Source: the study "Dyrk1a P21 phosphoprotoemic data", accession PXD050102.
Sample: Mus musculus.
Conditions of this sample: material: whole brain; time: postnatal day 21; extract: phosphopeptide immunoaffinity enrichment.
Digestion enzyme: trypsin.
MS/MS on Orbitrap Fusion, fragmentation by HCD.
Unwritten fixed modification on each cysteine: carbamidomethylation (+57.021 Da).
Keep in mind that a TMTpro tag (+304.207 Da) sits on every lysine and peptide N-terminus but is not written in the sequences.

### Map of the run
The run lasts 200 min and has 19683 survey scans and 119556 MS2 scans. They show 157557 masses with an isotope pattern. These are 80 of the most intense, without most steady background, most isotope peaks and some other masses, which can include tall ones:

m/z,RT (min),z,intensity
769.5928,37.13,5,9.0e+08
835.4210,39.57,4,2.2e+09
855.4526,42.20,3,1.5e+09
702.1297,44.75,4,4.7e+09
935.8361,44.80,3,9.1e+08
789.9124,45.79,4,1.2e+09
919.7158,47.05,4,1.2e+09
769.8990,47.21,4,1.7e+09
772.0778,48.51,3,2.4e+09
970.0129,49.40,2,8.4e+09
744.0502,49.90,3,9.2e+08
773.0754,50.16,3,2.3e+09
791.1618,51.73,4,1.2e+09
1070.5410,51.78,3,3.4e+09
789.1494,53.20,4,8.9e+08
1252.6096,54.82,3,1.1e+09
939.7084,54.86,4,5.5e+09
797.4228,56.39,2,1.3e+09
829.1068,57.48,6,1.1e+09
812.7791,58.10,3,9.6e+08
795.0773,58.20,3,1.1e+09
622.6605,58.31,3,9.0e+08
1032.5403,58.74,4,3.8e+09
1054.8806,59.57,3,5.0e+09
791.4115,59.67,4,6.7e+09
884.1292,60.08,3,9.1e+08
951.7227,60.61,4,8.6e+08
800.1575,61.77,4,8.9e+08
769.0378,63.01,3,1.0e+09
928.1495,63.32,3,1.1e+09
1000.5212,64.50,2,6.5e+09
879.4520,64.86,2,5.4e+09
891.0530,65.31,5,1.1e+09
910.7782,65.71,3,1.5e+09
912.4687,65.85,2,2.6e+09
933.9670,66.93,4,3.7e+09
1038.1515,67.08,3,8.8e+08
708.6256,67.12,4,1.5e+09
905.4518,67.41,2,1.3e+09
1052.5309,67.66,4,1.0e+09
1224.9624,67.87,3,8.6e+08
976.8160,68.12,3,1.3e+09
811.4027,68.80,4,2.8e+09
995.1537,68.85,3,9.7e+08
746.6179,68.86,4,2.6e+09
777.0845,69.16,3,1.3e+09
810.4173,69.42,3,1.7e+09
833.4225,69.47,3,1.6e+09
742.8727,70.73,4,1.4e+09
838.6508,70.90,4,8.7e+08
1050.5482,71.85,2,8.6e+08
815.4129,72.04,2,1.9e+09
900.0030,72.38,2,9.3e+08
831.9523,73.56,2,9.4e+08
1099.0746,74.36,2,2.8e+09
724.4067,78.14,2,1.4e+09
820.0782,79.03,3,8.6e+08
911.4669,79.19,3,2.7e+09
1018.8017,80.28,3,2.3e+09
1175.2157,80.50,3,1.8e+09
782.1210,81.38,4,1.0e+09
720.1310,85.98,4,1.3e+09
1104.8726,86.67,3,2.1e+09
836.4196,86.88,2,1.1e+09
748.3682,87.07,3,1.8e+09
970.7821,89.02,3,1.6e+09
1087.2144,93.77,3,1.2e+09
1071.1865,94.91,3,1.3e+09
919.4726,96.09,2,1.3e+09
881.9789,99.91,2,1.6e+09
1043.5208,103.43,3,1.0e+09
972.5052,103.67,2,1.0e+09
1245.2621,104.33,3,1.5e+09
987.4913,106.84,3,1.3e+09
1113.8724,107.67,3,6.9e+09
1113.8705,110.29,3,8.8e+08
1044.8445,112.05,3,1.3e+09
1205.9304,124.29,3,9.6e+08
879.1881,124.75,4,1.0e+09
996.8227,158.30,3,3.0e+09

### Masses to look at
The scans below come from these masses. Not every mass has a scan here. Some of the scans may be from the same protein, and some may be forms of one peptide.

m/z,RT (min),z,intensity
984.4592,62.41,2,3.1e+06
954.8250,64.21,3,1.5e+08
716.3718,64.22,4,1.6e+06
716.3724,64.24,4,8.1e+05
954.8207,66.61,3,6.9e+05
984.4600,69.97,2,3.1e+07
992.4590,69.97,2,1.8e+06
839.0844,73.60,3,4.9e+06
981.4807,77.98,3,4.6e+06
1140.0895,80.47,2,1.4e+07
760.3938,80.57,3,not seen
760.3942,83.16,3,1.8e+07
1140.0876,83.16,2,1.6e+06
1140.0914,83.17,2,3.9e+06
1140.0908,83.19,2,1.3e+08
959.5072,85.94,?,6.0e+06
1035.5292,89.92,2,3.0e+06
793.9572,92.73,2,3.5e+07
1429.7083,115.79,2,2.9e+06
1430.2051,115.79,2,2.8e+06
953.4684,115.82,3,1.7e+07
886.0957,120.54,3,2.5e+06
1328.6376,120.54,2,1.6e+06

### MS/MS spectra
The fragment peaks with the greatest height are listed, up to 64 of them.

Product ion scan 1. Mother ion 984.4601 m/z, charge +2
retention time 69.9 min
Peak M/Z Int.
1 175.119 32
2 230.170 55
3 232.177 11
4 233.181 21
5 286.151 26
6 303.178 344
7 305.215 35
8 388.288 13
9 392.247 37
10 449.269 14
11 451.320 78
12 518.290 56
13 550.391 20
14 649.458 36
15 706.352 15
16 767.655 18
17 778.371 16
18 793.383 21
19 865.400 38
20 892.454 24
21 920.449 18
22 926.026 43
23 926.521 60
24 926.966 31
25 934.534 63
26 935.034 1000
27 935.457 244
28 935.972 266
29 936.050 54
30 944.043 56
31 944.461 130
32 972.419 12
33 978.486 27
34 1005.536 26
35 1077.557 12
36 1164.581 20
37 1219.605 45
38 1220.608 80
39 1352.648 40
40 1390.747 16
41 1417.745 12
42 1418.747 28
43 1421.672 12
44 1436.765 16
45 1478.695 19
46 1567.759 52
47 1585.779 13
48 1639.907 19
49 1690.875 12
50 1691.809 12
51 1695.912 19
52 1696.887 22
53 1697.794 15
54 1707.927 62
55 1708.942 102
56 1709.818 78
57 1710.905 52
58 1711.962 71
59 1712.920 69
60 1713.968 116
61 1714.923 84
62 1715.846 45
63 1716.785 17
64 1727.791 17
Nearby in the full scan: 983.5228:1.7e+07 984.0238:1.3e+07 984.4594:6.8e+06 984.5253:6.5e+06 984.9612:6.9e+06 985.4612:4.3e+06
Ion assignments:
ion	m/z
y1 +R	175.12
y2 +Q	303.18
y7	778.37
y8 +S	865.40
y9 +I	978.49
y10 +V	1077.56
y11 +S	1164.58
y13 +GM	1352.65
b1 +S	392.25
b2 +G	449.27
y2-NH3	286.15
y14-H3PO4	1421.67
y15-H3PO4	1478.70
b3-H3PO4	518.29
b5-H3PO4	706.35
b6-H3PO4	793.38
b7-H3PO4	892.45
b7-H2O	972.42
b8-H3PO4	1005.54
b14-H3PO4	1567.76
cleaved tag	305.22
ID: SGS[Phospho]GMSVISSSSVDQR, probability 0.99

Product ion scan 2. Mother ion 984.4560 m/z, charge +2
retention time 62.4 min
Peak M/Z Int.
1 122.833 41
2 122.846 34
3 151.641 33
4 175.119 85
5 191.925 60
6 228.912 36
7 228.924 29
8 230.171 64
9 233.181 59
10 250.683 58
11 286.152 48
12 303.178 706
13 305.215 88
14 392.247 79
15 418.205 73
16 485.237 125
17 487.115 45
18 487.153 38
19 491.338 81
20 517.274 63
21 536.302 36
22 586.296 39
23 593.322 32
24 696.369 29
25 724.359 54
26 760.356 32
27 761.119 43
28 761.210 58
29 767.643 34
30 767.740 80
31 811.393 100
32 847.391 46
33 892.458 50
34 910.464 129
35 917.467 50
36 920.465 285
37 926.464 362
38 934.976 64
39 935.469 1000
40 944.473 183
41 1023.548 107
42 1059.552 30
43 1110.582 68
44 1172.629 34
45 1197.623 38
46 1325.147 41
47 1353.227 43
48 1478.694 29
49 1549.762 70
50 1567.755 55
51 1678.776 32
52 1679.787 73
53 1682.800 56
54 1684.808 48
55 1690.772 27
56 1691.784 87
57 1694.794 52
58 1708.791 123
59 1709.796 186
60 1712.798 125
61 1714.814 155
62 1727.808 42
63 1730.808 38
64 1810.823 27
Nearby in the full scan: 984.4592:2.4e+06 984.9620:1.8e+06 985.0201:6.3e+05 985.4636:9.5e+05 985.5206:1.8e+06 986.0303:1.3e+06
The same precursor as scan 1, but 8 min earlier. A modification may sit on another residue here, which would move the fragments between the two sites. Recurring here: scan 1's b1, y1 and y2.
Ion assignments:
ion	m/z
y1 +R	175.12
y2 +Q	303.18
y3 +D	418.21
y4 +V	517.27
b1 +S	392.25
b3 +GS	536.30
b4 +G	593.32
b5 +M	724.36
b6 +S	811.39
b7 +V	910.46
b8 +I	1023.55
b9 +S	1110.58
b10 +S	1197.62
y2-NH3	286.15
y5-H3PO4	586.30
y7-H3PO4	760.36
y8-H3PO4	847.39
y10-H3PO4	1059.55
y15-H3PO4	1478.69
b7-H2O	892.46
b14-H3PO4	1567.76
a5	696.37
prec-H3PO4^2+	935.47
cleaved tag	305.22
ID: SGSGMSVISSSS[Phospho]VDQR, probability 0.80; alternatively SGSGMSVISSS[Phospho]SVDQR, probability 0.15

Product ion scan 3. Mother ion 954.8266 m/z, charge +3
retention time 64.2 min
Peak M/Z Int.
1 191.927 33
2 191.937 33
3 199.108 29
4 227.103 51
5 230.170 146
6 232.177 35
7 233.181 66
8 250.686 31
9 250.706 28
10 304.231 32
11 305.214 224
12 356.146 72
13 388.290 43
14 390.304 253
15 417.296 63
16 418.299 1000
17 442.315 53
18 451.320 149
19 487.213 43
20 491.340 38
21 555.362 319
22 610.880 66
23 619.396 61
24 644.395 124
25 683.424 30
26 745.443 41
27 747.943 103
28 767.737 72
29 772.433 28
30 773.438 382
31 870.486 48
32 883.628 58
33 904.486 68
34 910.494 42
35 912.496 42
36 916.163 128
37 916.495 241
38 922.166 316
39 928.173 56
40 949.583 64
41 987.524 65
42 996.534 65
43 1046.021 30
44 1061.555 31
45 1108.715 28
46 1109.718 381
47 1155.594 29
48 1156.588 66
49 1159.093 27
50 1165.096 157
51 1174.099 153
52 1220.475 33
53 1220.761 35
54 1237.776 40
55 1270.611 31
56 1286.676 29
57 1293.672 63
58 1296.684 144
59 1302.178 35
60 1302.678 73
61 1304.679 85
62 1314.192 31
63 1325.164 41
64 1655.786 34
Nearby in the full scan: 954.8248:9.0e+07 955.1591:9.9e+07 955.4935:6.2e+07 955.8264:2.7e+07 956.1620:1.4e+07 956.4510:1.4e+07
Ion assignments:
ion	m/z
y1 +K	451.32
y2 +K	883.63
y2^2+	442.32
y4 +PE	1109.72
y4^2+	555.36
y5 +Q	1237.78
y5^2+	619.40
y6^2+ +Q	683.42
y7^2+ +E	747.94
b1 +L	418.30
b3 +PE	644.40
b4 +E	773.44
b5 +P	870.49
y5-NH3	1220.76
y5-NH3^2+	610.88
y10-H3PO4^2+	904.49
y12-H3PO4^2+	996.53
y15-H3PO4^2+	1174.10
b8-H3PO4	1155.59
b9-H3PO4	1270.61
b12-H3PO4	1655.79
a1	390.30
a4	745.44
prec-H3PO4^3+	922.17
int(PE-CO)	199.11
int(PE)	227.10
int(PEE)	356.15
cleaved tag	305.21
ID: LPEEPSS[Phospho]EDEQQPEKK, probability 0.90; alternatively LPEEPS[Phospho]SEDEQQPEKK, probability 0.10

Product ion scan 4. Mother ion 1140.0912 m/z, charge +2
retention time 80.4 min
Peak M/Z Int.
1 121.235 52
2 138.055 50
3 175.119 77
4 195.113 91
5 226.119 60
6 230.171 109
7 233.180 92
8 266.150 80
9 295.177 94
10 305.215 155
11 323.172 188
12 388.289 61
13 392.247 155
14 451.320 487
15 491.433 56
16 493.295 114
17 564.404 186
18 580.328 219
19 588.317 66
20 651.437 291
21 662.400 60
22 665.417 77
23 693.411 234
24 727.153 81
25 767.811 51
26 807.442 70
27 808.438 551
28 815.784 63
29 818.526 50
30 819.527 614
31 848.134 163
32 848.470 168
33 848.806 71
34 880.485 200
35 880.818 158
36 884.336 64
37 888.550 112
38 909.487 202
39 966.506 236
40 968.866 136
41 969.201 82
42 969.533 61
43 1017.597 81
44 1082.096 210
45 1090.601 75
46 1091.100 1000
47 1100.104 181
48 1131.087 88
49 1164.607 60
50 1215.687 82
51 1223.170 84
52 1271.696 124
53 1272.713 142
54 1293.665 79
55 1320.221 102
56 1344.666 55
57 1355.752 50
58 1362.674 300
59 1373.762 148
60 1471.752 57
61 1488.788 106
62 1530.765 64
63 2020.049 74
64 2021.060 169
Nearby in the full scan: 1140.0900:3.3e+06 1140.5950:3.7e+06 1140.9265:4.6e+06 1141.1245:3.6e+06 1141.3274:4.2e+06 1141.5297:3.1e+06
Ion assignments:
ion	m/z
y1 +K	451.32
y2 +L	564.40
y3 +S	651.44
y5 +PA	819.53
y11	1471.75
b1 +S	392.25
b2 +T	493.30
b3 +S	580.33
b4 +I	693.41
b5 +D	808.44
b6 +T	909.49
b7 +G	966.51
b9 +PT	1164.61
y6-H3PO4	888.55
y7-H3PO4	1017.60
y9-H3PO4	1215.69
y10-H3PO4	1272.71
y11-H3PO4	1373.76
y12-H3PO4	1488.79
b11-H3PO4	1362.67
b13-H3PO4	1530.77
a4	665.42
prec-H3PO4^2+	1091.10
prec-H2O^2+	1131.09
cleaved tag	305.22
ID: STSIDTGPTES[Phospho]PASLK, probability 0.99

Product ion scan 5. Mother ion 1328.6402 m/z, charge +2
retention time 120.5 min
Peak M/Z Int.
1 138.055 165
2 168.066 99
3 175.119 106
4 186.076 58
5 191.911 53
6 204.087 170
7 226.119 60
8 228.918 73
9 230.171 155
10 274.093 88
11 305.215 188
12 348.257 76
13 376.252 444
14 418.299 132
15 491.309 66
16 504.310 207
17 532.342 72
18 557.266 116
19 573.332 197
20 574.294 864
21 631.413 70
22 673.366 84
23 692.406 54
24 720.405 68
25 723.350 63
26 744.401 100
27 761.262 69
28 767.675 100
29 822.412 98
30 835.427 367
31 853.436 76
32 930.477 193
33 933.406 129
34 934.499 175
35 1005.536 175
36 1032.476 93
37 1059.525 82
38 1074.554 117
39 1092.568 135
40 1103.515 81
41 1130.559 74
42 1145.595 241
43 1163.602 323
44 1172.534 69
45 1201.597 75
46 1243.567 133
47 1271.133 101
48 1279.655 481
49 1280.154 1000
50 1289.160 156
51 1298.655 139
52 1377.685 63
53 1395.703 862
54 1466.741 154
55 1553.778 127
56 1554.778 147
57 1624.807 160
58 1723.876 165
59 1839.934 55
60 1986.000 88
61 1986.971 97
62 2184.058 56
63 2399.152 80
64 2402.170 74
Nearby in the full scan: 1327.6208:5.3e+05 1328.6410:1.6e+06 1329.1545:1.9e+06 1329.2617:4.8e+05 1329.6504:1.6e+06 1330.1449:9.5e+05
Ion assignments:
ion	m/z
y1 +R	175.12
y5	574.29
y6 +V	673.37
y7 +A	744.40
y8 +W	930.48
y9 +E	1059.53
y10 +A	1130.56
y11 +A	1201.60
y12 +P	1298.66
y13 +P	1395.70
y14 +A	1466.74
y15 +S	1553.78
y16 +A	1624.81
y17 +V	1723.88
b1 +A	376.25
b2 +Q	504.31
b5 +S[Phospho]FD	933.41
b6 +V	1032.48
b7 +A	1103.52
y5-NH3	557.27
y13-H2O	1377.69
y17-H2O^2+	853.44
b3-H3PO4	573.33
b4-H3PO4	720.41
b5-H3PO4	835.43
b6-H3PO4	934.50
b7-H3PO4	1005.54
b8-H3PO4	1092.57
b8-H2O	1172.53
b9-H3PO4	1163.60
b9-H2O	1243.57
a1	348.26
prec-H3PO4^2+	1279.66
int(PQ)	226.12
cleaved tag	305.22
prec-H3PO4^2+ 13C	1280.15
y15 13C	1554.78
ID: AQS[Phospho]FDVASAPPAAEWAVPQSSR, probability 0.99

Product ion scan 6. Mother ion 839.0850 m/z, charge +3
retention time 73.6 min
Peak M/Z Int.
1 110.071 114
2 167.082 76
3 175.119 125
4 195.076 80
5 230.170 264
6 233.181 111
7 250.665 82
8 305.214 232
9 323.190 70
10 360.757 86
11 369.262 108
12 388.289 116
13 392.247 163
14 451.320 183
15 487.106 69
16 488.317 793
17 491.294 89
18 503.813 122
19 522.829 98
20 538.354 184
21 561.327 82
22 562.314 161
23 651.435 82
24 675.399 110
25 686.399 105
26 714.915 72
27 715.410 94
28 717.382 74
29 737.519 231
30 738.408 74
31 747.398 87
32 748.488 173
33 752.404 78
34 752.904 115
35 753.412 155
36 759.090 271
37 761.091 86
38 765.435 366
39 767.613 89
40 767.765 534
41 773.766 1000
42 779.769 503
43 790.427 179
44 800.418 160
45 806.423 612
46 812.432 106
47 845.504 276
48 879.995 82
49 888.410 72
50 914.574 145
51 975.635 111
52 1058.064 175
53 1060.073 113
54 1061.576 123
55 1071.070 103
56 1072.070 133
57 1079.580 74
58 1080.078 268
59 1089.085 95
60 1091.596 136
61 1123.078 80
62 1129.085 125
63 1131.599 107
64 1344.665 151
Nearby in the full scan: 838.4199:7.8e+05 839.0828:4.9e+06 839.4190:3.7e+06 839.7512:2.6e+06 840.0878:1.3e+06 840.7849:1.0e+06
Ion assignments:
ion	m/z
y1 +R	175.12
y3^2+ +LK	360.76
y6 +PAS	975.64
y6^2+	488.32
b1 +S	392.25
b5	888.41
y7-H3PO4^2+	522.83
y10-H3PO4^2+	686.40
y11-H3PO4^2+	714.92
y12-H3PO4^2+	765.44
b3-H3PO4	562.31
b4-H3PO4	675.40
b5-H3PO4	790.43
prec-H3PO4^3+	806.42
cleaved tag	305.21
y11-H3PO4^2+ 13C	715.41
ID: STS[Phospho]IDTGPTES[Phospho]PASLKR, probability 0.65; alternatively ST[Phospho]SIDTGPTES[Phospho]PASLKR, probability 0.35

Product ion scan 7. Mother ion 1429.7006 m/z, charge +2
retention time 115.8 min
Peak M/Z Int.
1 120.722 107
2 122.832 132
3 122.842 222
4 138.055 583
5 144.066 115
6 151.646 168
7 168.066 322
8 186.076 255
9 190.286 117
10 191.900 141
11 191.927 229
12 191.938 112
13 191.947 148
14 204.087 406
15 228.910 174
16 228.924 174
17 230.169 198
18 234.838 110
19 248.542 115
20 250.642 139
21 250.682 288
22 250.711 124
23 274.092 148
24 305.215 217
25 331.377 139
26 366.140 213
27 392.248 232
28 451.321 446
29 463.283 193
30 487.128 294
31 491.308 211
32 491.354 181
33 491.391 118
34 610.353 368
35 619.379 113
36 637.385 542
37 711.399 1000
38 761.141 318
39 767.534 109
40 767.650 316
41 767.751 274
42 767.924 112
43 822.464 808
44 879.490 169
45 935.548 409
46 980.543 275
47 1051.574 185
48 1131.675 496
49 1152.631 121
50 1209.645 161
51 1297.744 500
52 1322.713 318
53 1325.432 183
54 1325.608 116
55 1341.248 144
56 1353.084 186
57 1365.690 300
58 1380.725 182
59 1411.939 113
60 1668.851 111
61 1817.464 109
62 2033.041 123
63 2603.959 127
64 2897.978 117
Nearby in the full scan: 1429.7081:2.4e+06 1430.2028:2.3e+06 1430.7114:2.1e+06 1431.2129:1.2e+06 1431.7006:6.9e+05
Ion assignments:
ion	m/z
y1 +K	451.32
y3 +GE	637.39
y5 +GQ	822.46
y6 +L	935.55
y8 +PV	1131.68
b1 +S	392.25
b2 +A	463.28
b3 +F	610.35
b4 +T	711.40
b6 +PA	879.49
b7 +T	980.54
b8 +A	1051.57
b9 +T	1152.63
b10 +G	1209.65
y3-H2O	619.38
y10-H3PO4	1297.74
b12-H3PO4	1365.69
cleaved tag	305.22
ID: SAFTPATATGSS[Phospho]PS[Phospho]PVLGQGEK, probability 0.90; alternatively SAFTPATATGS[Phospho]SPS[Phospho]PVLGQGEK, probability 0.10

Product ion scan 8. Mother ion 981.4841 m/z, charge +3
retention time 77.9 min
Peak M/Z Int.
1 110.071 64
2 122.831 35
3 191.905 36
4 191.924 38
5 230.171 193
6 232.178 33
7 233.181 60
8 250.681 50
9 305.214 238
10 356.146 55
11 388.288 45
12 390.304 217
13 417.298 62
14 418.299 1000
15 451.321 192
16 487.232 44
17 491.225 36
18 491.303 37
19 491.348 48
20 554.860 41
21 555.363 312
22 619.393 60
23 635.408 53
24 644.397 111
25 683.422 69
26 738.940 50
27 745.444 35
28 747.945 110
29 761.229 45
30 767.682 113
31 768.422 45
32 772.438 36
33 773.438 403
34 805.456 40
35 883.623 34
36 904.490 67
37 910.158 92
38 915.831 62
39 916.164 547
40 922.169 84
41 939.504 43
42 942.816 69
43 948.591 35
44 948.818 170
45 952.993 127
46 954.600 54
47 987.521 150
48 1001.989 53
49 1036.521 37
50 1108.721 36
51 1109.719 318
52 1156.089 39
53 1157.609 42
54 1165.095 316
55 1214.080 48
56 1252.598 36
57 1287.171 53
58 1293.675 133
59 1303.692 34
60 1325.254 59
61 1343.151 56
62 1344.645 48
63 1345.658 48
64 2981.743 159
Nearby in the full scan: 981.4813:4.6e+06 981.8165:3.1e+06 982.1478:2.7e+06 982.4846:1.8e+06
Relative to scan 3, the neutral mass is about 79.97 Da heavier. Recurring here: scan 3's b4, y1, y2, y4, y4^2+, y5^2+, y6^2+ and y7^2+.
Ion assignments:
ion	m/z
y1 +K	451.32
y2 +K	883.62
y4 +PE	1109.72
y4^2+	555.36
y5^2+ +Q	619.39
y6^2+ +Q	683.42
y7^2+ +E	747.95
y8^2+ +D	805.46
b1 +L	418.30
b3 +PE	644.40
b4 +E	773.44
y7-H2O^2+	738.94
y10-H3PO4^2+	904.49
y12-H3PO4^2+	1036.52
y15-H3PO4^2+	1214.08
b6-H3PO4	939.50
a1	390.30
a4	745.44
prec-H3PO4^3+	948.82
int(PEE)	356.15
cleaved tag	305.21
ID: LPEEPS[Phospho]S[Phospho]EDEQQPEKK, probability 0.99

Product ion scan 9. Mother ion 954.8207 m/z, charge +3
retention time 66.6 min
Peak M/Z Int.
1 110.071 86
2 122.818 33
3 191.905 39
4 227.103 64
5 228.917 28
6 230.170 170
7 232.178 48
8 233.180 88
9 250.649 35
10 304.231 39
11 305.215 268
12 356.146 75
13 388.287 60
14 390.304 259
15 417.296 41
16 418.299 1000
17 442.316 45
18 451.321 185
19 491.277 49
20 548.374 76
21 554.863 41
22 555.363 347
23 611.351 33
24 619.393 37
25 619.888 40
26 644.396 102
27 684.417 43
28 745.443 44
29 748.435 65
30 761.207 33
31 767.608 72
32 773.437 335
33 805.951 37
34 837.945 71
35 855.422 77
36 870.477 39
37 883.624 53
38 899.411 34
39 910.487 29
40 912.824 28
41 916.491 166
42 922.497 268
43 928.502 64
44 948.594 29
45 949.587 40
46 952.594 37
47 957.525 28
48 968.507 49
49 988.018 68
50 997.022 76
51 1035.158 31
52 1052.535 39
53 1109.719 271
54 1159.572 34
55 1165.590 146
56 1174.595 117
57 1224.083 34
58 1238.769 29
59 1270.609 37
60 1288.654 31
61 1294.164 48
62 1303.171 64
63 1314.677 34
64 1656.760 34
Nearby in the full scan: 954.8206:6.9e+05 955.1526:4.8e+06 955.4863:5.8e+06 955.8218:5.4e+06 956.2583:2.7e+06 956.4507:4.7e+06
The same precursor as scan 3, but 2 min later. The peaks in common include that scan's b3, b4, y1, y2, y2^2+, y4, y4^2+ and y5^2+.
Ion assignments:
ion	m/z
y1 +K	451.32
y2 +K	883.62
y2^2+	442.32
y4 +PE	1109.72
y4^2+	555.36
y5^2+ +Q	619.39
b1 +L	418.30
b3 +PE	644.40
b4 +E	773.44
b6 +PS	957.53
b9-H3PO4	1270.61
a1	390.30
a4	745.44
int(PE)	227.10
int(PEE)	356.15
cleaved tag	305.22
y5^2+ 13C	619.89
ID: LPEEPSS[Phospho]EDEQQPEKK, probability 0.90; alternatively LPEEPS[Phospho]SEDEQQPEKK, probability 0.05

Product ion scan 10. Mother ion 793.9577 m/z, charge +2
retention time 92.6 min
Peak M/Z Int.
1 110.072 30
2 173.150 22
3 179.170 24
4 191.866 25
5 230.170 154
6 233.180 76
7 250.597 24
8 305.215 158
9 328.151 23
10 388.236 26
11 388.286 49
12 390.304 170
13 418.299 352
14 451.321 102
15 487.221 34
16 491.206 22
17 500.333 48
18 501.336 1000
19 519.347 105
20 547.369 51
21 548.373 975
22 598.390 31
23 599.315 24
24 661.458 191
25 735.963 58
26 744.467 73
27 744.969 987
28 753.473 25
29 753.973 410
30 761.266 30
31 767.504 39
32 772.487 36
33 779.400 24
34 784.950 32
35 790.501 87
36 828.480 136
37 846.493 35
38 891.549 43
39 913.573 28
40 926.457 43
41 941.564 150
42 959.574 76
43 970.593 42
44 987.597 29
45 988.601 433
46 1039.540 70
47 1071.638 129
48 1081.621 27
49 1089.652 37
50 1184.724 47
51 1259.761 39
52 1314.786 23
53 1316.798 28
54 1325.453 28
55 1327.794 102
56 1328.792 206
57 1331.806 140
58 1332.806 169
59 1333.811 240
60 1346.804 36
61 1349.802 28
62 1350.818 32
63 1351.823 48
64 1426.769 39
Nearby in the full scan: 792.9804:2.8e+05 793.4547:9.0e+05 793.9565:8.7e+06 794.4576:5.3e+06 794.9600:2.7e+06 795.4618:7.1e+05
Ion assignments:
ion	m/z
y1 +K	451.32
y2 +P	548.37
y3 +L	661.46
y4 +E	790.50
y5 +T	891.55
y6 +P	988.60
b1 +I	418.30
b2 +T[Phospho]	599.32
b5 +PTE	926.46
b6 +L	1039.54
y4-H2O	772.49
y6-H2O	970.59
y7-H3PO4	1071.64
b2-H3PO4	501.34
b3-H3PO4	598.39
b4-H2O	779.40
b5-H3PO4	828.48
b6-H3PO4	941.56
a1	390.30
prec-H3PO4^2+	744.97
prec-H2O^2+	784.95
int(PTE)	328.15
cleaved tag	305.22
ID: IT[Phospho]PTELPK, probability 0.99

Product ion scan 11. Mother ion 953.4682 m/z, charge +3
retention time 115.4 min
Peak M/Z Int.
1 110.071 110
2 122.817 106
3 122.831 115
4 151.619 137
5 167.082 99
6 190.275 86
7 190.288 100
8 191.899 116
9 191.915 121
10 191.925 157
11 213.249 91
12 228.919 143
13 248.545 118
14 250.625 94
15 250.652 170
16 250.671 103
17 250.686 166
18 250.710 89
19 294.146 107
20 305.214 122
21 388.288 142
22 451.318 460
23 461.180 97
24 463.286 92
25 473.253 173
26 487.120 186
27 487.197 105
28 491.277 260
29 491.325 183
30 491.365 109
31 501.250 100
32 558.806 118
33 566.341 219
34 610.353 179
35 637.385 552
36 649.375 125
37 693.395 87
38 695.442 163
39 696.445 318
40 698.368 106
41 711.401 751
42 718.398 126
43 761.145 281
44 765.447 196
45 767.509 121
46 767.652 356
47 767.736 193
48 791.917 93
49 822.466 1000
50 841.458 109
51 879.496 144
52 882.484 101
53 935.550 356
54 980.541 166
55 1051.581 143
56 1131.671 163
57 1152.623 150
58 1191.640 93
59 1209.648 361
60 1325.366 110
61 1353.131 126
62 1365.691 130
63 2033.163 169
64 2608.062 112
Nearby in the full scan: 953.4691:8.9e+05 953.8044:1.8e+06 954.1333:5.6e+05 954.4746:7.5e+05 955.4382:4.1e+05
The same neutral mass as scan 7, at another charge and at about the same time. Recurring here: scan 7's b8, b9, b10, y1, y3, y5, y6 and y8.
Ion assignments:
ion	m/z
y1 +K	451.32
y3 +GE	637.39
y4 +Q	765.45
y5 +G	822.47
y6 +L	935.55
y8 +PV	1131.67
y8^2+	566.34
y10^2+ +PS[Phospho]	698.37
b2 +SA	463.29
b3 +F	610.35
b4 +T	711.40
b6 +PA	879.50
b7 +T	980.54
b8 +A	1051.58
b9 +T	1152.62
b10 +G	1209.65
y10-H3PO4^2+	649.38
b4-H2O	693.40
b10-H2O	1191.64
b12-H3PO4	1365.69
int(PS[Phospho]PV)	461.18
cleaved tag	305.21
ID: SAFTPATATGSS[Phospho]PS[Phospho]PVLGQGEK, probability 0.95

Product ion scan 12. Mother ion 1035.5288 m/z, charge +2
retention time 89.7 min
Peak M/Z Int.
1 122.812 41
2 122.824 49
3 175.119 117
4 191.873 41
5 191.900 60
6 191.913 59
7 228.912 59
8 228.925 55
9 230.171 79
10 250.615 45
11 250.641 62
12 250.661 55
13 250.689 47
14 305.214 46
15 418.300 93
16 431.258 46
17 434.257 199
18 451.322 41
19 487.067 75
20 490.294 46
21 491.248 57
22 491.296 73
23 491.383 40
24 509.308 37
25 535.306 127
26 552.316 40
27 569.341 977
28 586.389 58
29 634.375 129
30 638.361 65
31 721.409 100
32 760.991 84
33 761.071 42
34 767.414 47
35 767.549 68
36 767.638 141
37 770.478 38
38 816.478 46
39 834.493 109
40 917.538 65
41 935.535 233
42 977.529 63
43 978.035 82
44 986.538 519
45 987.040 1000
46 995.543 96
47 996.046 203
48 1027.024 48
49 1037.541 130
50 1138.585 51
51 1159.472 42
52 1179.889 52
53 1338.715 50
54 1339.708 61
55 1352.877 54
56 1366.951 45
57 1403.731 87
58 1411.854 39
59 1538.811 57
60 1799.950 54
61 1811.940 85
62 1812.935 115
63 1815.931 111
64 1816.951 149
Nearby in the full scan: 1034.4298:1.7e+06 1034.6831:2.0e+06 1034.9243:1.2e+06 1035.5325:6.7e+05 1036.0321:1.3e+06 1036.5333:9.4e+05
Ion assignments:
ion	m/z
y1 +R	175.12
y5	569.34
b1 +E	434.26
b2 +T	535.31
b3 +V	634.38
b4 +S	721.41
b5 +L	834.49
b6 +T	935.54
y5-NH3	552.32
y6-H3PO4	638.36
y11-H3PO4	1037.54
y12-H3PO4	1138.59
y14-H3PO4	1338.72
y16-H3PO4	1538.81
b5-H2O	816.48
b12-H3PO4	1403.73
prec-H3PO4^2+	986.54
cleaved tag	305.21
prec-H3PO4^2+ 13C	987.04
y14-H3PO4 13C	1339.71
ID: ETVSLTPSGSAS[Phospho]PPSLR, probability 0.95

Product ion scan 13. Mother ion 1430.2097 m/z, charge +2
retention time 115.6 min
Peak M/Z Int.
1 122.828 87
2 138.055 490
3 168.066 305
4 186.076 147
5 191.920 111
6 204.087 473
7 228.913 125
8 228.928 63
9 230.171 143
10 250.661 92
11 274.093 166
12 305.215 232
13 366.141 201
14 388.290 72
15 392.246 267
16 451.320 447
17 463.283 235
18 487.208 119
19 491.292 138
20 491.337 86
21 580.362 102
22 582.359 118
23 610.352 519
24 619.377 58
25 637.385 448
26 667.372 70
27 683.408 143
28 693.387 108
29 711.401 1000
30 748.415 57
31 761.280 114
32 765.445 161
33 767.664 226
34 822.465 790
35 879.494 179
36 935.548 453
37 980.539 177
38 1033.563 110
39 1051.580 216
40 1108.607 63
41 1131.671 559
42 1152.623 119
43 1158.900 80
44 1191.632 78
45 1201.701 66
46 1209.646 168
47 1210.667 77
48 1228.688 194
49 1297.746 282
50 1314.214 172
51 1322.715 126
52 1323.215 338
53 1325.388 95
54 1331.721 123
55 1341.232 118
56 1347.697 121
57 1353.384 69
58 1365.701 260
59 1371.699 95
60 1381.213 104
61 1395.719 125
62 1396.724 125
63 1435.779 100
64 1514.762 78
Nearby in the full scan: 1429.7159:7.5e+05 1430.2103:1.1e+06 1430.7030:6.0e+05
Ion assignments:
ion	m/z
y1 +K	451.32
y2 +E	580.36
y3 +G	637.39
y4 +Q	765.45
y5 +G	822.47
y6 +L	935.55
y8 +PV	1131.67
y10 +PS[Phospho]	1395.72
b1 +S	392.25
b2 +A	463.28
b3 +F	610.35
b4 +T	711.40
b6 +PA	879.49
b7 +T	980.54
b8 +A	1051.58
b9 +T	1152.62
b10 +G	1209.65
y3-H2O	619.38
y4-NH3	748.42
y10-H3PO4	1297.75
b4-H2O	693.39
b8-H2O	1033.56
b10-H2O	1191.63
b12-H3PO4	1365.70
a3	582.36
a4	683.41
cleaved tag	305.22
y10 13C	1396.72
ID: SAFTPATATGSS[Phospho]PS[Phospho]PVLGQGEK selected as M+1, probability 0.95

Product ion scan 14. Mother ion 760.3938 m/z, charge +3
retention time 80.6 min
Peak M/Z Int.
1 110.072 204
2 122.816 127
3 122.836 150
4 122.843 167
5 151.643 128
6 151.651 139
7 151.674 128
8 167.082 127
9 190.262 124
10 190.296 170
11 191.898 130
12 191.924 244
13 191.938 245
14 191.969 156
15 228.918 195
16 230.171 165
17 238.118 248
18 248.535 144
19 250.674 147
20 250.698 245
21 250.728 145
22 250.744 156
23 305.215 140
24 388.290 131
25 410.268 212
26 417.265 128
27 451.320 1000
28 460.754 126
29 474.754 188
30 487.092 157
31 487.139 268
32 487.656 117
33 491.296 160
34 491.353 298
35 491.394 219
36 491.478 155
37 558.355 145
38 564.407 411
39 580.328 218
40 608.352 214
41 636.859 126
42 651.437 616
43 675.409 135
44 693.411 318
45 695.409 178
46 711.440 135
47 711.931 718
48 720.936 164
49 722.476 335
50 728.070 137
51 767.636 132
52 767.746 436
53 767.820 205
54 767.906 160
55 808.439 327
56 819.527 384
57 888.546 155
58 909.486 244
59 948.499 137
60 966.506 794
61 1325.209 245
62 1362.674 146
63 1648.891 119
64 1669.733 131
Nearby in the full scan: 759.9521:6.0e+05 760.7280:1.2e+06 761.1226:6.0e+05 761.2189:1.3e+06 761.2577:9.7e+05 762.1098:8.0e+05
Same neutral mass as scan 4, in a different charge state and at about the same time. The peaks in common include that scan's b4, b5, b6, b7, y1, y2, y3 and y5.
Ion assignments:
ion	m/z
y1 +K	451.32
y2 +L	564.41
y3 +S	651.44
y4 +A	722.48
y5 +P	819.53
y5^2+	410.27
b3 +STS	580.33
b4 +I	693.41
b5 +D	808.44
b6 +T	909.49
b7 +G	966.51
y6-H3PO4	888.55
y9-H3PO4^2+	608.35
y10-H3PO4^2+	636.86
b7-H2O	948.50
b11-H3PO4	1362.67
cleaved tag	305.22
ID: STSIDTGPTES[Phospho]PASLK, probability 0.95; alternatively STSIDTGPT[Phospho]ESPASLK, probability 0.05

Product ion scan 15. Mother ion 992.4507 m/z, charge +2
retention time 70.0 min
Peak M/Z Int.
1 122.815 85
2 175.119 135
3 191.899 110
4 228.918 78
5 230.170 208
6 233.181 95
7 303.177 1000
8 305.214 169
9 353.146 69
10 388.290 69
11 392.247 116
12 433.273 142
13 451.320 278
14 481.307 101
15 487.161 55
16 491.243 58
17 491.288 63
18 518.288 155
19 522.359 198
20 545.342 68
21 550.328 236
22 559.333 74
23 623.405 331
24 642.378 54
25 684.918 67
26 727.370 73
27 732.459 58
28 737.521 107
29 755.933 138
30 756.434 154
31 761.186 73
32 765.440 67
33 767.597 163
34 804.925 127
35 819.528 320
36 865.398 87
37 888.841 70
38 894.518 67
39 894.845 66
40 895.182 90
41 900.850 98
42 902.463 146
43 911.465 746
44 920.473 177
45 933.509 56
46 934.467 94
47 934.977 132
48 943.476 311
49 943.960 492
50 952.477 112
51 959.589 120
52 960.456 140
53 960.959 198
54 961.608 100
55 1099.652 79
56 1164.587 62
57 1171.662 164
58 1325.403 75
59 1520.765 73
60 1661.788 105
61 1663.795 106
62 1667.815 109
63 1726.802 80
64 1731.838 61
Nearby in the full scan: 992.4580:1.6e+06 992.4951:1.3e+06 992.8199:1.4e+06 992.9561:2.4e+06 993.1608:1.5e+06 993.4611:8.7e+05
Compared with scan 1, the neutral mass is about 15.98 Da heavier. The peaks in common include scan 1's b1, y1, y2, y8 and y11.
Ion assignments:
ion	m/z
y1 +R	175.12
y2 +Q	303.18
y8	865.40
y11 +SVI	1164.59
b1 +S	392.25
b3-H3PO4	518.29
prec-CH4SO^2+	960.46
cleaved tag	305.21
prec-CH4SO^2+ 13C	960.96
ID: SGS[Phospho]GM[Oxidation]SVISSSSVDQR, probability 0.85

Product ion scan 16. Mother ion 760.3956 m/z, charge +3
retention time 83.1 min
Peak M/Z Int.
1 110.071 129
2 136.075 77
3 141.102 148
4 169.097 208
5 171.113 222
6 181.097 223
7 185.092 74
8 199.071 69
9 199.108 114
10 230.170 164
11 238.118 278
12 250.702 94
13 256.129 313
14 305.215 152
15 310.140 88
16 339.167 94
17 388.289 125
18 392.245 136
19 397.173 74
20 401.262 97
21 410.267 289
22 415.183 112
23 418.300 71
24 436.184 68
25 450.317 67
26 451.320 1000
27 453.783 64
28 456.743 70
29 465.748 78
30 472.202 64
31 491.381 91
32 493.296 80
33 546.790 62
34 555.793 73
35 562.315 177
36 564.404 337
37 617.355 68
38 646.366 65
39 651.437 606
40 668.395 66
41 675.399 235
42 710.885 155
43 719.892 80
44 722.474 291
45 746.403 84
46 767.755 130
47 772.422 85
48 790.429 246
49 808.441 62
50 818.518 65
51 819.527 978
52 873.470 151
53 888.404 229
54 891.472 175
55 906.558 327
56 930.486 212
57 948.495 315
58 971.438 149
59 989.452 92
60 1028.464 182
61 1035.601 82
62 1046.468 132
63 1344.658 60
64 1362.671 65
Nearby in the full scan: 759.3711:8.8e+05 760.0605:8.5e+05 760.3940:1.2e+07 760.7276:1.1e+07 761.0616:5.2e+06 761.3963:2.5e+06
Same neutral mass as scan 4, in a different charge state, but 3 min later. A modification may sit on another residue here, which would move the fragments between the two sites. Shared peaks include that scan's b1, b2, y1, y2, y3 and y5.
Ion assignments:
ion	m/z
y1 +K	451.32
y2 +L	564.40
y3 +S	651.44
y4 +A	722.47
y5 +P	819.53
y5^2+	410.27
y6 +S	906.56
y6^2+	453.78
y7 +E	1035.60
y9^2+ +PT	617.36
b1 +S	392.25
b2 +T	493.30
b5 +S[Phospho]ID	888.40
b6 +T	989.45
b7 +G	1046.47
y5-H2O^2+	401.26
b3-H3PO4	562.32
b4-H3PO4	675.40
b5-H3PO4	790.43
b6-H3PO4	891.47
b6-H2O	971.44
b7-H3PO4	948.50
b7-H2O	1028.46
b11-H3PO4	1362.67
int(PA-CO)	141.10
int(PA)	169.10
int(PT-CO)	171.11
int(PT-H2O)	181.10
int(SP)	185.09
int(PT)	199.11
int(TGP-H2O)	238.12
int(TGP)	256.13
int(PTES)	415.18
cleaved tag	305.22
ID: STS[Phospho]IDTGPTESPASLK, probability 0.98

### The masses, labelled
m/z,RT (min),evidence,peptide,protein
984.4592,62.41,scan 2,SGSGMSVISSSS[Phospho]VDQR (site uncertain),Itsn1
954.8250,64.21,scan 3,LPEEPSS[Phospho]EDEQQPEKK (site uncertain),Itsn1
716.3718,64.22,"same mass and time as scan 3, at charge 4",LPEEPSS[Phospho]EDEQQPEKK (site uncertain),Itsn1
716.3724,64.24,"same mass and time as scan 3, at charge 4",LPEEPSS[Phospho]EDEQQPEKK (site uncertain),Itsn1
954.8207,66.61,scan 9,LPEEPSS[Phospho]EDEQQPEKK (site uncertain),Itsn1
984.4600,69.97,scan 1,SGS[Phospho]GMSVISSSSVDQR,Itsn1
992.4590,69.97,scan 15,SGS[Phospho]GM[Oxidation]SVISSSSVDQR,Itsn1
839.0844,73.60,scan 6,STS[Phospho]IDTGPTES[Phospho]PASLKR (site uncertain),Itsn1
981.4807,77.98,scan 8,LPEEPS[Phospho]S[Phospho]EDEQQPEKK,Itsn1
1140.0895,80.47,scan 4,STSIDTGPTES[Phospho]PASLK,Itsn1
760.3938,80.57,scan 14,STSIDTGPTES[Phospho]PASLK (site uncertain),Itsn1
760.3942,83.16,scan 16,STS[Phospho]IDTGPTESPASLK,Itsn1
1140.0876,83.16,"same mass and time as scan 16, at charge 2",STS[Phospho]IDTGPTESPASLK,Itsn1
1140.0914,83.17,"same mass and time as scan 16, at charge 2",STS[Phospho]IDTGPTESPASLK,Itsn1
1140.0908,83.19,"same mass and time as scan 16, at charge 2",STS[Phospho]IDTGPTESPASLK,Itsn1
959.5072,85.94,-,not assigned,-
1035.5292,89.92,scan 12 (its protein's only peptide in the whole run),ETVSLTPSGSAS[Phospho]PPSLR,Iqce (rests on one peptide)
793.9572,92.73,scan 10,IT[Phospho]PTELPK,Itsn1
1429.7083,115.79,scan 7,SAFTPATATGSS[Phospho]PS[Phospho]PVLGQGEK (site uncertain),Itsn1
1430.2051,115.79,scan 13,SAFTPATATGSS[Phospho]PS[Phospho]PVLGQGEK selected as M+1,Itsn1
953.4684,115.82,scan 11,SAFTPATATGSS[Phospho]PS[Phospho]PVLGQGEK,Itsn1
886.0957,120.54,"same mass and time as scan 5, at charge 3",AQS[Phospho]FDVASAPPAAEWAVPQSSR,Itsn1
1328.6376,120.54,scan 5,AQS[Phospho]FDVASAPPAAEWAVPQSSR,Itsn1

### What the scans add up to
- Scans 1, 2, 3, 4, 5, 6, 7, 8, 9, 10, 11, 13, 14, 15 and 16: 7 peptides of Intersectin-1 (Itsn1, Q9Z0R4). These scans cover residues 201-222, 313-344, 884-905, 969-985 and 1136-1143 of its 1714 residues.